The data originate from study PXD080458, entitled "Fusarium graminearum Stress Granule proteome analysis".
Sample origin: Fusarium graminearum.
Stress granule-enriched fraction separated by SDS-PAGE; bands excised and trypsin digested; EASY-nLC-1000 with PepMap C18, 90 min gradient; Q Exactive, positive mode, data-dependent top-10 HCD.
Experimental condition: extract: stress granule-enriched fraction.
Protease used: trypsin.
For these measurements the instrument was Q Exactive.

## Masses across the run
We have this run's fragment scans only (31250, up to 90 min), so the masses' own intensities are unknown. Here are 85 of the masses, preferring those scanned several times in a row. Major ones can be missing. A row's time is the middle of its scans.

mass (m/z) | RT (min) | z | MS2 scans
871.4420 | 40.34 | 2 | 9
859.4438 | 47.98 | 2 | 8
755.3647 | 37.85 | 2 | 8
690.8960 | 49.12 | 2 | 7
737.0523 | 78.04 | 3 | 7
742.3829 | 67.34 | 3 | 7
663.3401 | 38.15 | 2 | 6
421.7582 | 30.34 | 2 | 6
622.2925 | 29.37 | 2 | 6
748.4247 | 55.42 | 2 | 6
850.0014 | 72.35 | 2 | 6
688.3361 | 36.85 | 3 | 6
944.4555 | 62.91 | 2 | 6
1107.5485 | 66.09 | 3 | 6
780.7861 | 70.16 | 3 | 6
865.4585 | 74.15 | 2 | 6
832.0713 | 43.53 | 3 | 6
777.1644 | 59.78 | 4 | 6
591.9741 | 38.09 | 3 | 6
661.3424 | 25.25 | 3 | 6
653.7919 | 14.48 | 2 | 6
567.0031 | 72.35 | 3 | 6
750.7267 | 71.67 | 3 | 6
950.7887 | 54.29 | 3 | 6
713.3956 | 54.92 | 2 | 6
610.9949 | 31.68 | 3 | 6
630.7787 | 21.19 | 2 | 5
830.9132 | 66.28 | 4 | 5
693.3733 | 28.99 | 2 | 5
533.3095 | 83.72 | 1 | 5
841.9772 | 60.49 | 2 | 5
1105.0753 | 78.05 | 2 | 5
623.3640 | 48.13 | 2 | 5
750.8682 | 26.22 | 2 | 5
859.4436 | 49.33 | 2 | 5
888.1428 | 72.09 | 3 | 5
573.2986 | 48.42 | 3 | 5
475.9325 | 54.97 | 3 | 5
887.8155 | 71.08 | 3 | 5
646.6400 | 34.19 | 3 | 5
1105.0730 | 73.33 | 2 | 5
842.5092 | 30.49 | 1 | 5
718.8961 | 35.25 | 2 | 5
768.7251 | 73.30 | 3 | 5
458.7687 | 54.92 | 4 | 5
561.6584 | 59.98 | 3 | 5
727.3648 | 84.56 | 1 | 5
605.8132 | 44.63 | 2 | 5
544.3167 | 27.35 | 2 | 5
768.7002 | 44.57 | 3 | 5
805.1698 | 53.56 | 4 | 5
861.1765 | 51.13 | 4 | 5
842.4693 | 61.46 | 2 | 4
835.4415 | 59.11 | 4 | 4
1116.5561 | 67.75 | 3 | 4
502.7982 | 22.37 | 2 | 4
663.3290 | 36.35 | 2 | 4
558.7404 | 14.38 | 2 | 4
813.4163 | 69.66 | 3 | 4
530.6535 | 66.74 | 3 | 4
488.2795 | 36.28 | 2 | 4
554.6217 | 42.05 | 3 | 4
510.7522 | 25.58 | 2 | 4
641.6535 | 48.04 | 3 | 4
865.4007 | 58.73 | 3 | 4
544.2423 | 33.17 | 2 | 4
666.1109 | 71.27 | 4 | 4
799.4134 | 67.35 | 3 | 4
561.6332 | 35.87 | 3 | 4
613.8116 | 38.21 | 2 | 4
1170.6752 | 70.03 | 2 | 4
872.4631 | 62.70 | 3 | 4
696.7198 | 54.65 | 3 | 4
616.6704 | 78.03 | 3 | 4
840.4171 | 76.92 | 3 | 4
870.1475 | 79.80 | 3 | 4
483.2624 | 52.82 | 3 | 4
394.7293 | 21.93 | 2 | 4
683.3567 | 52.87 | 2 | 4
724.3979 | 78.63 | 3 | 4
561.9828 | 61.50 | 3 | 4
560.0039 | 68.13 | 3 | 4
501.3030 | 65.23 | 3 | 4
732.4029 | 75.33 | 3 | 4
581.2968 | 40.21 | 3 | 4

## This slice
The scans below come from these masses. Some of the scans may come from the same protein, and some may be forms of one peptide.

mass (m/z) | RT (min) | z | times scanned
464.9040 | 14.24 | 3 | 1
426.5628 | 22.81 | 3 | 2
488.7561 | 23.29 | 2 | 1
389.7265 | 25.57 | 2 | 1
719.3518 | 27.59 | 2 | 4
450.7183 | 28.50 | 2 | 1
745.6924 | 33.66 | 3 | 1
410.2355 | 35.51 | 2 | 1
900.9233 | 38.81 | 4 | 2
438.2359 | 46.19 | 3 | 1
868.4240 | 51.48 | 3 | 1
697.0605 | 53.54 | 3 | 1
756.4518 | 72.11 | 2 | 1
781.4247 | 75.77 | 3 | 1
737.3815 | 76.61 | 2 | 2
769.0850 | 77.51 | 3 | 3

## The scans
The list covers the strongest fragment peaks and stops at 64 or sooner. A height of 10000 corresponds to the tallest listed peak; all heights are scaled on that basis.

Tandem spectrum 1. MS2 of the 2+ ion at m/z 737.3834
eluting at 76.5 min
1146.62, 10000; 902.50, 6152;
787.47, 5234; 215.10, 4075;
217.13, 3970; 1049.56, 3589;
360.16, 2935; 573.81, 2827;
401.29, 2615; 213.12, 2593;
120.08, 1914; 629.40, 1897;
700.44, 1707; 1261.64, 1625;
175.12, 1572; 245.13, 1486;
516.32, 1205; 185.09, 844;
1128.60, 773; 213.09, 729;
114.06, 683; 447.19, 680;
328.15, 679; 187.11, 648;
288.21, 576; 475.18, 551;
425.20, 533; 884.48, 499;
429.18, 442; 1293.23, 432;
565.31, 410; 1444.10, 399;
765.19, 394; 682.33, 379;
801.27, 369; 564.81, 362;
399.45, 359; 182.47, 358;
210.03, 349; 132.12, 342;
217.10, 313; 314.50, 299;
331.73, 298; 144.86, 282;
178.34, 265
Best match: [+42.0106]-AVDPFDSALDLLR, 0.99
Source protein: F-actin-capping protein subunit beta (CAP2, Q4INI2, Gibberella zeae)
Labelled peaks: 175.12 (y1 +R), 288.21 (y2 +L), 401.29 (y3 +L), 516.32 (y4 +D), 629.40 (y5 +L), 700.44 (y6 +A), 787.47 (y7 +S), 902.50 (y8 +D), 1049.56 (y9 +F), 1146.62 (y10 +P), 573.81 (y10^2+), 1261.64 (y11 +D), 114.06 (b1 +[+42.0106]-A), 213.12 (b2 +V), 328.15 (b3 +D), 425.20 (b4 +P), 884.48 (y8-18), 1128.60 (y10-18), 564.81 (y10-18^2+), 185.09 (DP-28 internal), 187.11 (VD-28 internal), 213.09 (DP internal), 215.10 (VD internal), 217.13 (PF-28 internal), 245.13 (PF internal), 360.16 (DPF internal), 447.19 (PFDS internal), 475.18 (DPFD internal), 120.08 (Imm-F), 565.31 (y10-18^2+ isotope)

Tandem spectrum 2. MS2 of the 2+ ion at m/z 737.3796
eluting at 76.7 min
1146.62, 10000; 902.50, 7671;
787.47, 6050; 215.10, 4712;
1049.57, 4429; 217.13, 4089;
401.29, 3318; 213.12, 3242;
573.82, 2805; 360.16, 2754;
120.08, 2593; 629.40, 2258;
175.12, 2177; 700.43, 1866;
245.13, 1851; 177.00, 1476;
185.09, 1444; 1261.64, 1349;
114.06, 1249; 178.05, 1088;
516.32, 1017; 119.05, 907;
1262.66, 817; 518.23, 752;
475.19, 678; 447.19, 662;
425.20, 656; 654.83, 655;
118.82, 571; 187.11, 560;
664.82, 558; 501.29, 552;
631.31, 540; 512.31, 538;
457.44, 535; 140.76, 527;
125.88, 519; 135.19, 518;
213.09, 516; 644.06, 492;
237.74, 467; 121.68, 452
The same precursor as scan 1 and at about the same time. Shared peaks include that scan's y5, y6, y7, y8, y9, y10, y10^2+ and y11.
Best match: [+42.0106]-AVDPFDSALDLLR, 0.99
Source protein: F-actin-capping protein subunit beta (CAP2, Q4INI2, Gibberella zeae)
Labelled peaks: 175.12 (y1 +R), 401.29 (y3 +LL), 516.32 (y4 +D), 629.40 (y5 +L), 700.43 (y6 +A), 787.47 (y7 +S), 902.50 (y8 +D), 1049.57 (y9 +F), 1146.62 (y10 +P), 573.82 (y10^2+), 1261.64 (y11 +D), 114.06 (b1 +[+42.0106]-A), 213.12 (b2 +V), 425.20 (b4 +DP), 185.09 (DP-28 internal), 187.11 (VD-28 internal), 213.09 (DP internal), 215.10 (VD internal), 217.13 (PF-28 internal), 245.13 (PF internal), 360.16 (DPF internal), 447.19 (PFDS internal), 518.23 (PFDSA internal), 631.31 (PFDSAL internal), 120.08 (Imm-F)

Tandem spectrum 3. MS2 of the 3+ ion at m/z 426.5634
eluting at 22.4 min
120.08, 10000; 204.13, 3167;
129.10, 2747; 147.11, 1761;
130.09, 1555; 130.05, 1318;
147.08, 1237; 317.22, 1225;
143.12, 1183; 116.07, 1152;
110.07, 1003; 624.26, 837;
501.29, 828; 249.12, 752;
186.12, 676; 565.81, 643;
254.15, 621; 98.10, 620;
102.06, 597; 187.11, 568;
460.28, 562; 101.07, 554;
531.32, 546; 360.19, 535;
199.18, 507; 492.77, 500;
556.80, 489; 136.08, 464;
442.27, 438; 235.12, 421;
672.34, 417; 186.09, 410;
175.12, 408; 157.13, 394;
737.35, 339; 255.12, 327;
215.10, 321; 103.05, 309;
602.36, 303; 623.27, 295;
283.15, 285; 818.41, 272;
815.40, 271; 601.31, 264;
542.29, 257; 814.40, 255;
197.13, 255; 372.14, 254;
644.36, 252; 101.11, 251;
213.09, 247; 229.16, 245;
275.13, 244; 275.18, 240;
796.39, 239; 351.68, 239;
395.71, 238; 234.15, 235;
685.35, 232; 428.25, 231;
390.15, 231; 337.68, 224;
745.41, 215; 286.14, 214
Best match: no peptide assigned

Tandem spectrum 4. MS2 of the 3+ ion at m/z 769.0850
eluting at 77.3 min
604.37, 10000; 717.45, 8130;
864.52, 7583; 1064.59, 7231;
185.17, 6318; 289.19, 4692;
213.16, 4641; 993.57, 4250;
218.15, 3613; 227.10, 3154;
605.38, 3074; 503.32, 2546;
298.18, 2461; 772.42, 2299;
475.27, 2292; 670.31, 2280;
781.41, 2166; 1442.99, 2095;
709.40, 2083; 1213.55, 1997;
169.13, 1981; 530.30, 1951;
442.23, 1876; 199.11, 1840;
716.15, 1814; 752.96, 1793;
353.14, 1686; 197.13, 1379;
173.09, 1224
Best match: none found

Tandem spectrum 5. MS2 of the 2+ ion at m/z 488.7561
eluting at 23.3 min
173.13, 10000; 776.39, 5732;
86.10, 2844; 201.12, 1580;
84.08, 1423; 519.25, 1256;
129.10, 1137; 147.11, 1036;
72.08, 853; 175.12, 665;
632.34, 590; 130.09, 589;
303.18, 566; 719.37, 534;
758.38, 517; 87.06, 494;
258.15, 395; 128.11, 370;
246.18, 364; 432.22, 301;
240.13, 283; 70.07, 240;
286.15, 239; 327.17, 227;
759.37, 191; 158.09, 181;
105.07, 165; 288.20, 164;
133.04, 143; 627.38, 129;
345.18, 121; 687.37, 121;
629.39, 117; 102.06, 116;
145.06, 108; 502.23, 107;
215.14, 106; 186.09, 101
Best match: SIGSLSEGAR, 0.99
Source protein: F-actin-capping protein subunit beta (CAP2, Q4INI2, Gibberella zeae)
Labelled peaks: 175.12 (y1 +R), 303.18 (y3 +GA), 432.22 (y4 +E), 519.25 (y5 +S), 632.34 (y6 +L), 719.37 (y7 +S), 776.39 (y8 +G), 201.12 (b2 +SI), 258.15 (b3 +G), 345.18 (b4 +S), 158.09 (y1-17), 286.15 (y3-17), 502.23 (y5-17), 758.38 (y8-18), 240.13 (b3-18), 327.17 (b4-18), 173.13 (a2), 145.06 (GS internal), 86.10 (Imm-L/I), 102.06 (Imm-E)

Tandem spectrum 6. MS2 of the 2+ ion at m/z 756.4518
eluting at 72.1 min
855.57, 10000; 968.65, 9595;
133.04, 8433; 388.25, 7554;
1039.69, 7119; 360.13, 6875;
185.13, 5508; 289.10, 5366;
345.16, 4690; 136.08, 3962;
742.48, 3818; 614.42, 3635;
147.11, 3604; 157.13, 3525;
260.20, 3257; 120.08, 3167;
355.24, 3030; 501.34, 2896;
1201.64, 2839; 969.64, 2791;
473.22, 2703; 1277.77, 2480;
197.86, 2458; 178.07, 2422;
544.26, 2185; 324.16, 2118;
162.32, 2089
Best match: LAC[+57.0215]QAILQLIGALK, 0.99
Source protein: PH domain-containing protein (MDCFG202_LOCUS278145, A0A9N8WRC1, Gibberella zeae)
Labelled peaks: 147.11 (y1 +K), 260.20 (y2 +L), 388.25 (y4 +GA), 501.34 (y5 +I), 614.42 (y6 +L), 742.48 (y7 +Q), 855.57 (y8 +L), 968.65 (y9 +I), 1039.69 (y10 +A), 185.13 (b2 +LA), 345.16 (b3 +C[+57.0215]), 473.22 (b4 +Q), 544.26 (b5 +A), 157.13 (a2), 289.10 (C[+57.0215]Q internal), 355.24 (ILQ internal), 360.13 (AC[+57.0215]Q internal), 133.04 (Imm-C(cam))

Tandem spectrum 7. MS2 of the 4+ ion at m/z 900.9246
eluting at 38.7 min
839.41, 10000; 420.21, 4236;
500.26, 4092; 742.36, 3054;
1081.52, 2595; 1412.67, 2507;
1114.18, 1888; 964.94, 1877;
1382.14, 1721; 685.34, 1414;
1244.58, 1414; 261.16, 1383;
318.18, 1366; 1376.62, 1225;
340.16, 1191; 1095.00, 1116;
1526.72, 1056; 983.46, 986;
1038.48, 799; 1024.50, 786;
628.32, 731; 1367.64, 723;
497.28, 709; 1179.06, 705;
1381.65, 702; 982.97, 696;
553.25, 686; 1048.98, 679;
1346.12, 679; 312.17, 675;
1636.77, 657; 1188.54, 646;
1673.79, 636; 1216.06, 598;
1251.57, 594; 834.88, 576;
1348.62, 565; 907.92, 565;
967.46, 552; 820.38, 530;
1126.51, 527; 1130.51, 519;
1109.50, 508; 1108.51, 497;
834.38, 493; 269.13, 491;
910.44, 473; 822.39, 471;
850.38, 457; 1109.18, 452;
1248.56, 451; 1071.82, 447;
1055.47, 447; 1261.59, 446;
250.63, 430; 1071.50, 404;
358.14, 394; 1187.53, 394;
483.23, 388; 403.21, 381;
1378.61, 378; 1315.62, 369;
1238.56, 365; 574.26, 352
Best match: not identified

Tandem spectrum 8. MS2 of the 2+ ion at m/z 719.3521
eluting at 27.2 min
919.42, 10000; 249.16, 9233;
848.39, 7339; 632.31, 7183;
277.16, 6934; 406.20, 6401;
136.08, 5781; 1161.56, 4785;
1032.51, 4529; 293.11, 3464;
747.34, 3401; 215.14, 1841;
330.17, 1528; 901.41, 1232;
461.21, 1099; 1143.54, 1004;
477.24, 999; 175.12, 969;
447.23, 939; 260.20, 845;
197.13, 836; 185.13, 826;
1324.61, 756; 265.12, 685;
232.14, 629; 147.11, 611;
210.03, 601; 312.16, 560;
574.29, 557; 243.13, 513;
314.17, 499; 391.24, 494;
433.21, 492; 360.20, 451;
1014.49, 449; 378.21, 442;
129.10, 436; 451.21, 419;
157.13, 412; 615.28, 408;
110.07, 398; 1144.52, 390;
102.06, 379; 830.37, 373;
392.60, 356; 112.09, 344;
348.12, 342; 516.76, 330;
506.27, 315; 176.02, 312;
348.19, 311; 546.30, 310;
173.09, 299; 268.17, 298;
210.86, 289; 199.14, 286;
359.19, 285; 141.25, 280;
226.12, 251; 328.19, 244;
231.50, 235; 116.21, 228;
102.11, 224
Best match: no reliable match

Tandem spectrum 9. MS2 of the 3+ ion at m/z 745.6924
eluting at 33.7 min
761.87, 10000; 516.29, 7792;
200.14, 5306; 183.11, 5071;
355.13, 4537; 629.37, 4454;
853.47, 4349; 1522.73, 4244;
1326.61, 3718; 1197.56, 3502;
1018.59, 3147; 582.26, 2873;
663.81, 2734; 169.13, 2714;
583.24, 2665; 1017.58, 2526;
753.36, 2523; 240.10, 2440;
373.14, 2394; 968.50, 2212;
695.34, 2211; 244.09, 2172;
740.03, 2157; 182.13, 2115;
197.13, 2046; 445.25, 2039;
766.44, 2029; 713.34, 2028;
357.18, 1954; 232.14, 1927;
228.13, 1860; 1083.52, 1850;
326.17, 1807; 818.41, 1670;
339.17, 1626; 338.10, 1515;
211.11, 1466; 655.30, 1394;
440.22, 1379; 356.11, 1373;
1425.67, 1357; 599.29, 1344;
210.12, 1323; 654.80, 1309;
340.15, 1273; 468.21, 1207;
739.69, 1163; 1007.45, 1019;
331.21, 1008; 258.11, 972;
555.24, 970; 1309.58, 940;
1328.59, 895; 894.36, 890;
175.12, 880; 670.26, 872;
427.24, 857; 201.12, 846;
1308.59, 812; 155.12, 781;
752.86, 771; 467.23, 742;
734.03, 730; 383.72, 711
Best match: QVEQDLPVENDDSHIANVGR, 0.99
Source protein: F-actin-capping protein subunit beta (CAP2, Q4INI2, Gibberella zeae)
Labelled peaks: 175.12 (y1 +R), 232.14 (y2 +G), 331.21 (y3 +V), 445.25 (y4 +N), 516.29 (y5 +A), 629.37 (y6 +I), 766.44 (y7 +H), 383.72 (y7^2+), 853.47 (y8 +S), 427.24 (y8^2+), 968.50 (y9 +D), 1083.52 (y10 +D), 1197.56 (y11 +N), 599.29 (y11^2+), 1326.61 (y12 +E), 663.81 (y12^2+), 1425.67 (y13 +V), 1522.73 (y14 +P), 761.87 (y14^2+), 818.41 (y15^2+ +L), 228.13 (b2 +QV), 357.18 (b3 +E), 713.34 (b6 +QDL), 1308.59 (y12-18), 1309.58 (y12-17), 654.80 (y12-18^2+), 752.86 (y14-18^2+), 753.36 (y14-17^2+), 210.12 (b2-18), 211.11 (b2-17), 339.17 (b3-18), 340.15 (b3-17), 467.23 (b4-18), 468.21 (b4-17), 582.26 (b5-18), 583.24 (b5-17), 695.34 (b6-18), 200.14 (a2), 739.69 (precursor-18^3+), 169.13 (PV-28 internal), 197.13 (PV internal), 240.10 (EQ-18 internal), 244.09 (QD internal), 258.11 (EQ internal), 326.17 (DLP internal), 355.13 (EQD-18 internal), 373.14 (EQD internal), 440.22 (PVEN internal), 555.24 (PVEND internal), 655.30 (y12-18^2+ isotope), 740.03 (precursor-18^3+ isotope)

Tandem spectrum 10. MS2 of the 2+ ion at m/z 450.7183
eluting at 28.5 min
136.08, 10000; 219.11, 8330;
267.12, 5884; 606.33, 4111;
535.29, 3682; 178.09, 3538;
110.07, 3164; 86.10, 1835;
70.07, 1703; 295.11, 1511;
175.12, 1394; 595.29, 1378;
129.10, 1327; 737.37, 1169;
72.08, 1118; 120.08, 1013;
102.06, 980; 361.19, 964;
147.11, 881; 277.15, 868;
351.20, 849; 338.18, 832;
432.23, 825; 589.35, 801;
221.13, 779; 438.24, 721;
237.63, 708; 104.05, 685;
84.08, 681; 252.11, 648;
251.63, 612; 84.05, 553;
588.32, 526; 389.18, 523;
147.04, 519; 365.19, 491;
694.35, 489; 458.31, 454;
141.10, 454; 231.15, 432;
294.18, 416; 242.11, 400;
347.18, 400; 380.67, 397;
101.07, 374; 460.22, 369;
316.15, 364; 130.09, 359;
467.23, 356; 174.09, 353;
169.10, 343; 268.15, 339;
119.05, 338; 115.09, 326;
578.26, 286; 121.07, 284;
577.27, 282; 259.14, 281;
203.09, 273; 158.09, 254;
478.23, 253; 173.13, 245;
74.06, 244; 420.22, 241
Best match: YMAPSGFK, 0.99
Source protein: Uncharacterized protein (FUG_LOCUS416522, A0A2H3GMH7, Gibberella zeae)
Labelled peaks: 147.11 (y1 +K), 294.18 (y2 +F), 351.20 (y3 +G), 438.24 (y4 +S), 535.29 (y5 +P), 268.15 (y5^2+), 606.33 (y6 +A), 737.37 (y7 +M), 295.11 (b2 +YM), 129.10 (y1-18), 130.09 (y1-17), 277.15 (y2-17), 420.22 (y4-18), 259.14 (y5-18^2+), 588.32 (y6-18), 267.12 (a2), 141.10 (AP-28 internal), 169.10 (AP internal), 203.09 (MA internal), 242.11 (PSG internal), 389.18 (PSGF internal), 70.07 (Imm-P), 84.08 (Imm-K-17), 104.05 (Imm-M), 120.08 (Imm-F), 136.08 (Imm-Y)

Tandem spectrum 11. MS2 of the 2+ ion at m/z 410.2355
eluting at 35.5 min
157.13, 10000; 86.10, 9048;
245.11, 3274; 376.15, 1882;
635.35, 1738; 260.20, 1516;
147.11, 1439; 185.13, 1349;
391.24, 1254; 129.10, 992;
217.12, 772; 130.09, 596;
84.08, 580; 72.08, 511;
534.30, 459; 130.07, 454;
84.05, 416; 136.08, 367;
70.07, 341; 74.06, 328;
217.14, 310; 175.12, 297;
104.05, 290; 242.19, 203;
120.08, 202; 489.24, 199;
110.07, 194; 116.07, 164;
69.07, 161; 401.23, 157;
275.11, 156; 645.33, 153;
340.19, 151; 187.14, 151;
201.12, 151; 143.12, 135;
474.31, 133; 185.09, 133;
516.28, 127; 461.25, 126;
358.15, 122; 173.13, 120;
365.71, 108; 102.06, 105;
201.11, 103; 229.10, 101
Best match: not identified

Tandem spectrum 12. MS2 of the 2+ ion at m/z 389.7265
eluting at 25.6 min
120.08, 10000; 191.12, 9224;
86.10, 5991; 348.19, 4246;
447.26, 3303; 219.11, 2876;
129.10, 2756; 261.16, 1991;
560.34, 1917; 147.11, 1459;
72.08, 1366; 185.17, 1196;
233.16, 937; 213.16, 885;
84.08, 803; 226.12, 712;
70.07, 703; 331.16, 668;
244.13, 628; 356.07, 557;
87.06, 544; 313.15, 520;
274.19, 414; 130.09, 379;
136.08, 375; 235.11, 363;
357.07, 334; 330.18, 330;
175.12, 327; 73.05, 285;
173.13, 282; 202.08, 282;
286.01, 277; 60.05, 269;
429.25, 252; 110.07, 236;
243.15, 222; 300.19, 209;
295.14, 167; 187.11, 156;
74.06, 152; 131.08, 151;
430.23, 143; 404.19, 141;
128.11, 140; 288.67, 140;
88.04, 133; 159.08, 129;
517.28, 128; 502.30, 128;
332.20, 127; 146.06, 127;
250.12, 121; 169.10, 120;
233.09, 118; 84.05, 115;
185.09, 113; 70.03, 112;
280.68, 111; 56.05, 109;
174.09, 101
Best match: AFIVSNK, 0.99
Source protein: Uncharacterized protein (FUG_LOCUS416522, A0A2H3GMH7, Gibberella zeae)
Labelled peaks: 147.11 (y1 +K), 261.16 (y2 +N), 348.19 (y3 +S), 447.26 (y4 +V), 560.34 (y5 +I), 280.68 (y5^2+), 219.11 (b2 +AF), 332.20 (b3 +I), 129.10 (y1-18), 130.09 (y1-17), 243.15 (y2-18), 244.13 (y2-17), 330.18 (y3-18), 331.16 (y3-17), 429.25 (y4-18), 430.23 (y4-17), 191.12 (a2), 169.10 (VS-18 internal), 174.09 (SN-28 internal), 185.17 (IV-28 internal), 187.11 (VS internal), 202.08 (SN internal), 213.16 (IV internal), 300.19 (IVS internal), 60.05 (Imm-S), 72.08 (Imm-V), 84.08 (Imm-K-17), 86.10 (Imm-L/I), 87.06 (Imm-N), 120.08 (Imm-F)

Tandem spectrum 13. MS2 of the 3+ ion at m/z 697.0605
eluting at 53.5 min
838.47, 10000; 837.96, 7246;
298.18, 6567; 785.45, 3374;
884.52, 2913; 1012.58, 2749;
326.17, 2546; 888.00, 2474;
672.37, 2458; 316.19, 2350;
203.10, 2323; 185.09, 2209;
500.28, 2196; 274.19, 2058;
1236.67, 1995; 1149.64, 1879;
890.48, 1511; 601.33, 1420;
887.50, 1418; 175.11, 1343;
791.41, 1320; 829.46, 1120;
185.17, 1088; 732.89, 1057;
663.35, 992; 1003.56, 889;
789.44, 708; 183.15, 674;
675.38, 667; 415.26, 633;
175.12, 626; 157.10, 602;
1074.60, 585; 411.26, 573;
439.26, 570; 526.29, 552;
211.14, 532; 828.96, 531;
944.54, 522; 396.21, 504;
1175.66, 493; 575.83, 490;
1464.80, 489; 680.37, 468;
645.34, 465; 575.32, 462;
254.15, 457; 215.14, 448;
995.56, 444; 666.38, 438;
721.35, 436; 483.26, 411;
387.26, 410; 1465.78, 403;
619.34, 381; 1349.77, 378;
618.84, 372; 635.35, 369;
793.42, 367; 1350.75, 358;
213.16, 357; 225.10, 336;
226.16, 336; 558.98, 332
Best match: TTIVPLDLSHQVLATPEVR, 0.99
Source protein: Inosine/uridine-preferring nucleoside hydrolase domain-containing protein (FUG_LOCUS257849, A0A4E9ED05, Gibberella zeae)
Labelled peaks: 175.12 (y1 +R), 274.19 (y2 +V), 500.28 (y4 +PE), 601.33 (y5 +T), 672.37 (y6 +A), 785.45 (y7 +L), 884.52 (y8 +V), 1012.58 (y9 +Q), 1149.64 (y10 +H), 575.32 (y10^2+), 1236.67 (y11 +S), 618.84 (y11^2+), 1349.77 (y12 +L), 675.38 (y12^2+), 1464.80 (y13 +D), 732.89 (y13^2+), 789.44 (y14^2+ +L), 837.96 (y15^2+ +P), 887.50 (y16^2+ +V), 203.10 (b2 +TT), 316.19 (b3 +I), 415.26 (b4 +V), 483.26 (y4-17), 995.56 (y9-17), 666.38 (y12-18^2+), 828.96 (y15-18^2+), 185.09 (b2-18), 298.18 (b3-18), 175.11 (a2), 387.26 (a4), 183.15 (PL-28 internal), 185.17 (IV-28 internal), 211.14 (PL internal), 213.16 (IV internal), 215.14 (TI internal), 225.10 (SH internal), 326.17 (PLD internal), 411.26 (TIVP internal), 439.26 (PLDL internal), 526.29 (PLDLS internal), 663.35 (PLDLSH internal), 575.83 (y10^2+ isotope), 619.34 (y11^2+ isotope), 838.47 (y15^2+ isotope), 888.00 (y16^2+ isotope)

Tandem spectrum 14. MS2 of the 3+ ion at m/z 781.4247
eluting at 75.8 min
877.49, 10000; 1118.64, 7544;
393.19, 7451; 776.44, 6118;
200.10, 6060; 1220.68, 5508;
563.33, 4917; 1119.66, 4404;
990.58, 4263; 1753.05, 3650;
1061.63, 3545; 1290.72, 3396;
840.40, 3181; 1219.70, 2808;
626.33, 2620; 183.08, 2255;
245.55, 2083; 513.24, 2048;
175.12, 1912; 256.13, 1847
Best match: AQQPGTAWIVATGALTNVGALFR, 0.99
Source protein: Inosine/uridine-preferring nucleoside hydrolase domain-containing protein (FUG_LOCUS257849, A0A4E9ED05, Gibberella zeae)
Labelled peaks: 175.12 (y1 +R), 563.33 (y5), 776.44 (y7 +NV), 877.49 (y8 +T), 990.58 (y9 +L), 1061.63 (y10 +A), 1118.64 (y11 +G), 1219.70 (y12 +T), 1290.72 (y13 +A), 200.10 (b2 +AQ), 840.40 (b8), 183.08 (b2-17), 256.13 (PGT internal), 513.24 (PGTAW internal), 626.33 (PGTAWI internal)

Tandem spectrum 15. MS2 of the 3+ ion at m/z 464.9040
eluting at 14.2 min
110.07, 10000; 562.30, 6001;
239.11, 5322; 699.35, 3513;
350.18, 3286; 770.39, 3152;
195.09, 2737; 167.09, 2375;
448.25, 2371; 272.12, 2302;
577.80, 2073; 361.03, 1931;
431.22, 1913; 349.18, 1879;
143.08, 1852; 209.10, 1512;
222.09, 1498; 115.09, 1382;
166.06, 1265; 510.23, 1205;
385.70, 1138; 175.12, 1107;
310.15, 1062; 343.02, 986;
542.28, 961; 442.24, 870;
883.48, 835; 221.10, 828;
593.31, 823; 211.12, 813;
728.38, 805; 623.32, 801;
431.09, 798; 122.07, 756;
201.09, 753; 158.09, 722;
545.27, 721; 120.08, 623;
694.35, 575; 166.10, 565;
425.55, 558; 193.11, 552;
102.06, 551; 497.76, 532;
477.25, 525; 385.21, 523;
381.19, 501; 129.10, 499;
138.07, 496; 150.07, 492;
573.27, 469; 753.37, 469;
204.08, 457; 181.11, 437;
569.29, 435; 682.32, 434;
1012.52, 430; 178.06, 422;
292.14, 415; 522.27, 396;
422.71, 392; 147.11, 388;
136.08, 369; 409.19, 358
Best match: THAAEIAHNVSSR, 0.99
Source protein: Uncharacterized protein (FUG_LOCUS416522, A0A2H3GMH7, Gibberella zeae)
Labelled peaks: 175.12 (y1 +R), 349.18 (y3 +SS), 448.25 (y4 +V), 562.30 (y5 +N), 699.35 (y6 +H), 350.18 (y6^2+), 770.39 (y7 +A), 385.70 (y7^2+), 883.48 (y8 +I), 442.24 (y8^2+), 1012.52 (y9 +E), 542.28 (y10^2+ +A), 577.80 (y11^2+ +A), 239.11 (b2 +TH), 310.15 (b3 +A), 381.19 (b4 +A), 510.23 (b5 +E), 623.32 (b6 +I), 694.35 (b7 +A), 158.09 (y1-17), 431.22 (y4-17), 545.27 (y5-17), 682.32 (y6-17), 753.37 (y7-17), 497.76 (y9-18^2+), 569.29 (y11-17^2+), 221.10 (b2-18), 292.14 (b3-18), 211.12 (a2), 115.09 (AA-28 internal), 143.08 (AA internal), 181.11 (HA-28 internal), 201.09 (AE internal), 209.10 (HA internal), 272.12 (AAE internal), 385.21 (AAEI internal), 409.19 (HAAE internal), 102.06 (Imm-E), 110.07 (Imm-H)

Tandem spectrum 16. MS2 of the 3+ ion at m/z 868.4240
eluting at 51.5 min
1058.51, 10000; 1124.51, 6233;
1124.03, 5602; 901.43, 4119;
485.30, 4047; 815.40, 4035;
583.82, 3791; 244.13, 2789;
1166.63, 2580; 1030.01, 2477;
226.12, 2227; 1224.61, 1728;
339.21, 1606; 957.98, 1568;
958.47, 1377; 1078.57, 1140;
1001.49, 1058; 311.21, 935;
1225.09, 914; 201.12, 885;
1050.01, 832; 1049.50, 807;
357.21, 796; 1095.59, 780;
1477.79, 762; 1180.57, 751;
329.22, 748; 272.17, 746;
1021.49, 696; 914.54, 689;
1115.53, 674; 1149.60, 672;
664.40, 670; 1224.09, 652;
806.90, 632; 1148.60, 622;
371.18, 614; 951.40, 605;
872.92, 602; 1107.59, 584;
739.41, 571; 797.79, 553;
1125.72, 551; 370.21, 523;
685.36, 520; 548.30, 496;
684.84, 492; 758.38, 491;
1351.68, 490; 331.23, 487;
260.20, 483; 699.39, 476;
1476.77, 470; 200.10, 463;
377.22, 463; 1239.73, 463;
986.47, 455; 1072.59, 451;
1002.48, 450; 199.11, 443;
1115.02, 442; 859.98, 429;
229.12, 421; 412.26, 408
Best match: GVSLMGGSIGDNFSDAPLGEVDGRPR, 0.99
Source protein: Inosine/uridine-preferring nucleoside hydrolase domain-containing protein (FUG_LOCUS257849, A0A4E9ED05, Gibberella zeae)
Labelled peaks: 272.17 (y2 +PR), 485.30 (y4 +GR), 699.39 (y6 +VD), 1095.59 (y10), 548.30 (y10^2+), 1166.63 (y11 +A), 583.82 (y11^2+), 758.38 (y14^2+ +FSD), 815.40 (y15^2+ +N), 872.92 (y16^2+ +D), 901.43 (y17^2+ +G), 957.98 (y18^2+ +I), 1001.49 (y19^2+ +S), 1030.01 (y20^2+ +G), 1058.51 (y21^2+ +G), 1124.03 (y22^2+ +M), 1180.57 (y23^2+ +L), 1224.09 (y24^2+ +S), 244.13 (b3 +GVS), 357.21 (b4 +L), 1078.57 (y10-17), 1149.60 (y11-17), 806.90 (y15-17^2+), 1021.49 (y20-17^2+), 1049.50 (y21-18^2+), 1115.02 (y22-18^2+), 226.12 (b3-18), 339.21 (b4-18), 329.22 (a4), 201.12 (SL internal), 229.12 (EV internal), 1115.53 (y22-18^2+ isotope)

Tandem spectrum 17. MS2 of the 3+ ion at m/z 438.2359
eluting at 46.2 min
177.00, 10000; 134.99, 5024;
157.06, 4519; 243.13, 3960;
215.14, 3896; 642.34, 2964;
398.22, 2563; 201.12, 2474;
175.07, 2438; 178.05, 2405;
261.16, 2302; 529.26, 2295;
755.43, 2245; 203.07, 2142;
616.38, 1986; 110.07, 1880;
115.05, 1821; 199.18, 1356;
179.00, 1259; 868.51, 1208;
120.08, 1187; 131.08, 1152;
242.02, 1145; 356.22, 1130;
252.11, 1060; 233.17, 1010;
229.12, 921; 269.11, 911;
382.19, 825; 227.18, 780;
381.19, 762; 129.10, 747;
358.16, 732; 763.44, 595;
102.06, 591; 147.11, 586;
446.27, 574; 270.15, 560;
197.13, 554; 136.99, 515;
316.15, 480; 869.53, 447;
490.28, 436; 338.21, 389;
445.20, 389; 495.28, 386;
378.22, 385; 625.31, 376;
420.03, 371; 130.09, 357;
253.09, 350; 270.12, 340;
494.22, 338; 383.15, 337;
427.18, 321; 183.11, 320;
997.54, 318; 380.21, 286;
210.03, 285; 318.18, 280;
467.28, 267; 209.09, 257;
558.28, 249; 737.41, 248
Best match: SDLELLLMHNK, 0.99
Source protein: Uncharacterized protein (FUG_LOCUS416522, A0A2H3GMH7, Gibberella zeae)
Labelled peaks: 147.11 (y1 +K), 261.16 (y2 +N), 131.08 (y2^2+), 398.22 (y3 +H), 529.26 (y4 +M), 642.34 (y5 +L), 755.43 (y6 +L), 378.22 (y6^2+), 868.51 (y7 +L), 997.54 (y8 +E), 203.07 (b2 +SD), 316.15 (b3 +L), 445.20 (b4 +E), 558.28 (b5 +L), 129.10 (y1-18), 130.09 (y1-17), 380.21 (y3-18), 381.19 (y3-17), 625.31 (y5-17), 490.28 (y8-18^2+), 427.18 (b4-18), 175.07 (a2), 338.21 (LEL-18 internal), 356.22 (LEL internal), 358.16 (DLE internal), 382.19 (LMH internal), 383.15 (MHN internal), 495.28 (LLMH internal), 102.06 (Imm-E), 110.07 (Imm-H)

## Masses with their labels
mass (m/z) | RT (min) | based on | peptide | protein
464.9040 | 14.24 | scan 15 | THAAEIAHNVSSR | Uncharacterized protein (A0A2H3GMH7)
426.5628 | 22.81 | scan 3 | unknown | -
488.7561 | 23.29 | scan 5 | SIGSLSEGAR | CAP2
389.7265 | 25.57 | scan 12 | AFIVSNK | Uncharacterized protein (A0A2H3GMH7)
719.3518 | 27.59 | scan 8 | unknown | -
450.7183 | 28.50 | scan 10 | YMAPSGFK | Uncharacterized protein (A0A2H3GMH7)
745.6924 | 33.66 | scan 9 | QVEQDLPVENDDSHIANVGR | CAP2
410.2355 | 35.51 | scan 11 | unknown | -
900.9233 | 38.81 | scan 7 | unknown | -
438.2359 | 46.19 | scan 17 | SDLELLLMHNK | Uncharacterized protein (A0A2H3GMH7)
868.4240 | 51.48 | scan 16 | GVSLMGGSIGDNFSDAPLGEVDGRPR | Inosine/uridine-preferring nucleoside hydrolase domain-containing protein (A0A4E9ED05)
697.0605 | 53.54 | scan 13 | TTIVPLDLSHQVLATPEVR | Inosine/uridine-preferring nucleoside hydrolase domain-containing protein (A0A4E9ED05)
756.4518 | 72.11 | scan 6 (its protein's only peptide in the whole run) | LAC[+57.0215]QAILQLIGALK | PH domain-containing protein (A0A9N8WRC1) (rests on one peptide)
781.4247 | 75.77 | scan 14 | AQQPGTAWIVATGALTNVGALFR | Inosine/uridine-preferring nucleoside hydrolase domain-containing protein (A0A4E9ED05)
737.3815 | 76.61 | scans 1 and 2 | [+42.0106]-AVDPFDSALDLLR | CAP2
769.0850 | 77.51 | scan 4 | unknown | -

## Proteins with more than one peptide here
- Scans 1, 2, 5 and 9: 3 peptides of F-actin-capping protein subunit beta (CAP2, Q4INI2, Gibberella zeae). These scans cover residues 2-14, 210-229 and 259-268 of its 282 residues.
- Scans 10, 12, 15 and 17: 4 peptides of Uncharacterized protein (FUG_LOCUS416522, A0A2H3GMH7, Gibberella zeae). These scans cover residues 66-104 of its 131 residues.
- Scans 13, 14 and 16: 3 peptides of Inosine/uridine-preferring nucleoside hydrolase domain-containing protein (FUG_LOCUS257849, A0A4E9ED05, Gibberella zeae). These scans cover residues 152-174, 185-210 and 242-260 of its 410 residues.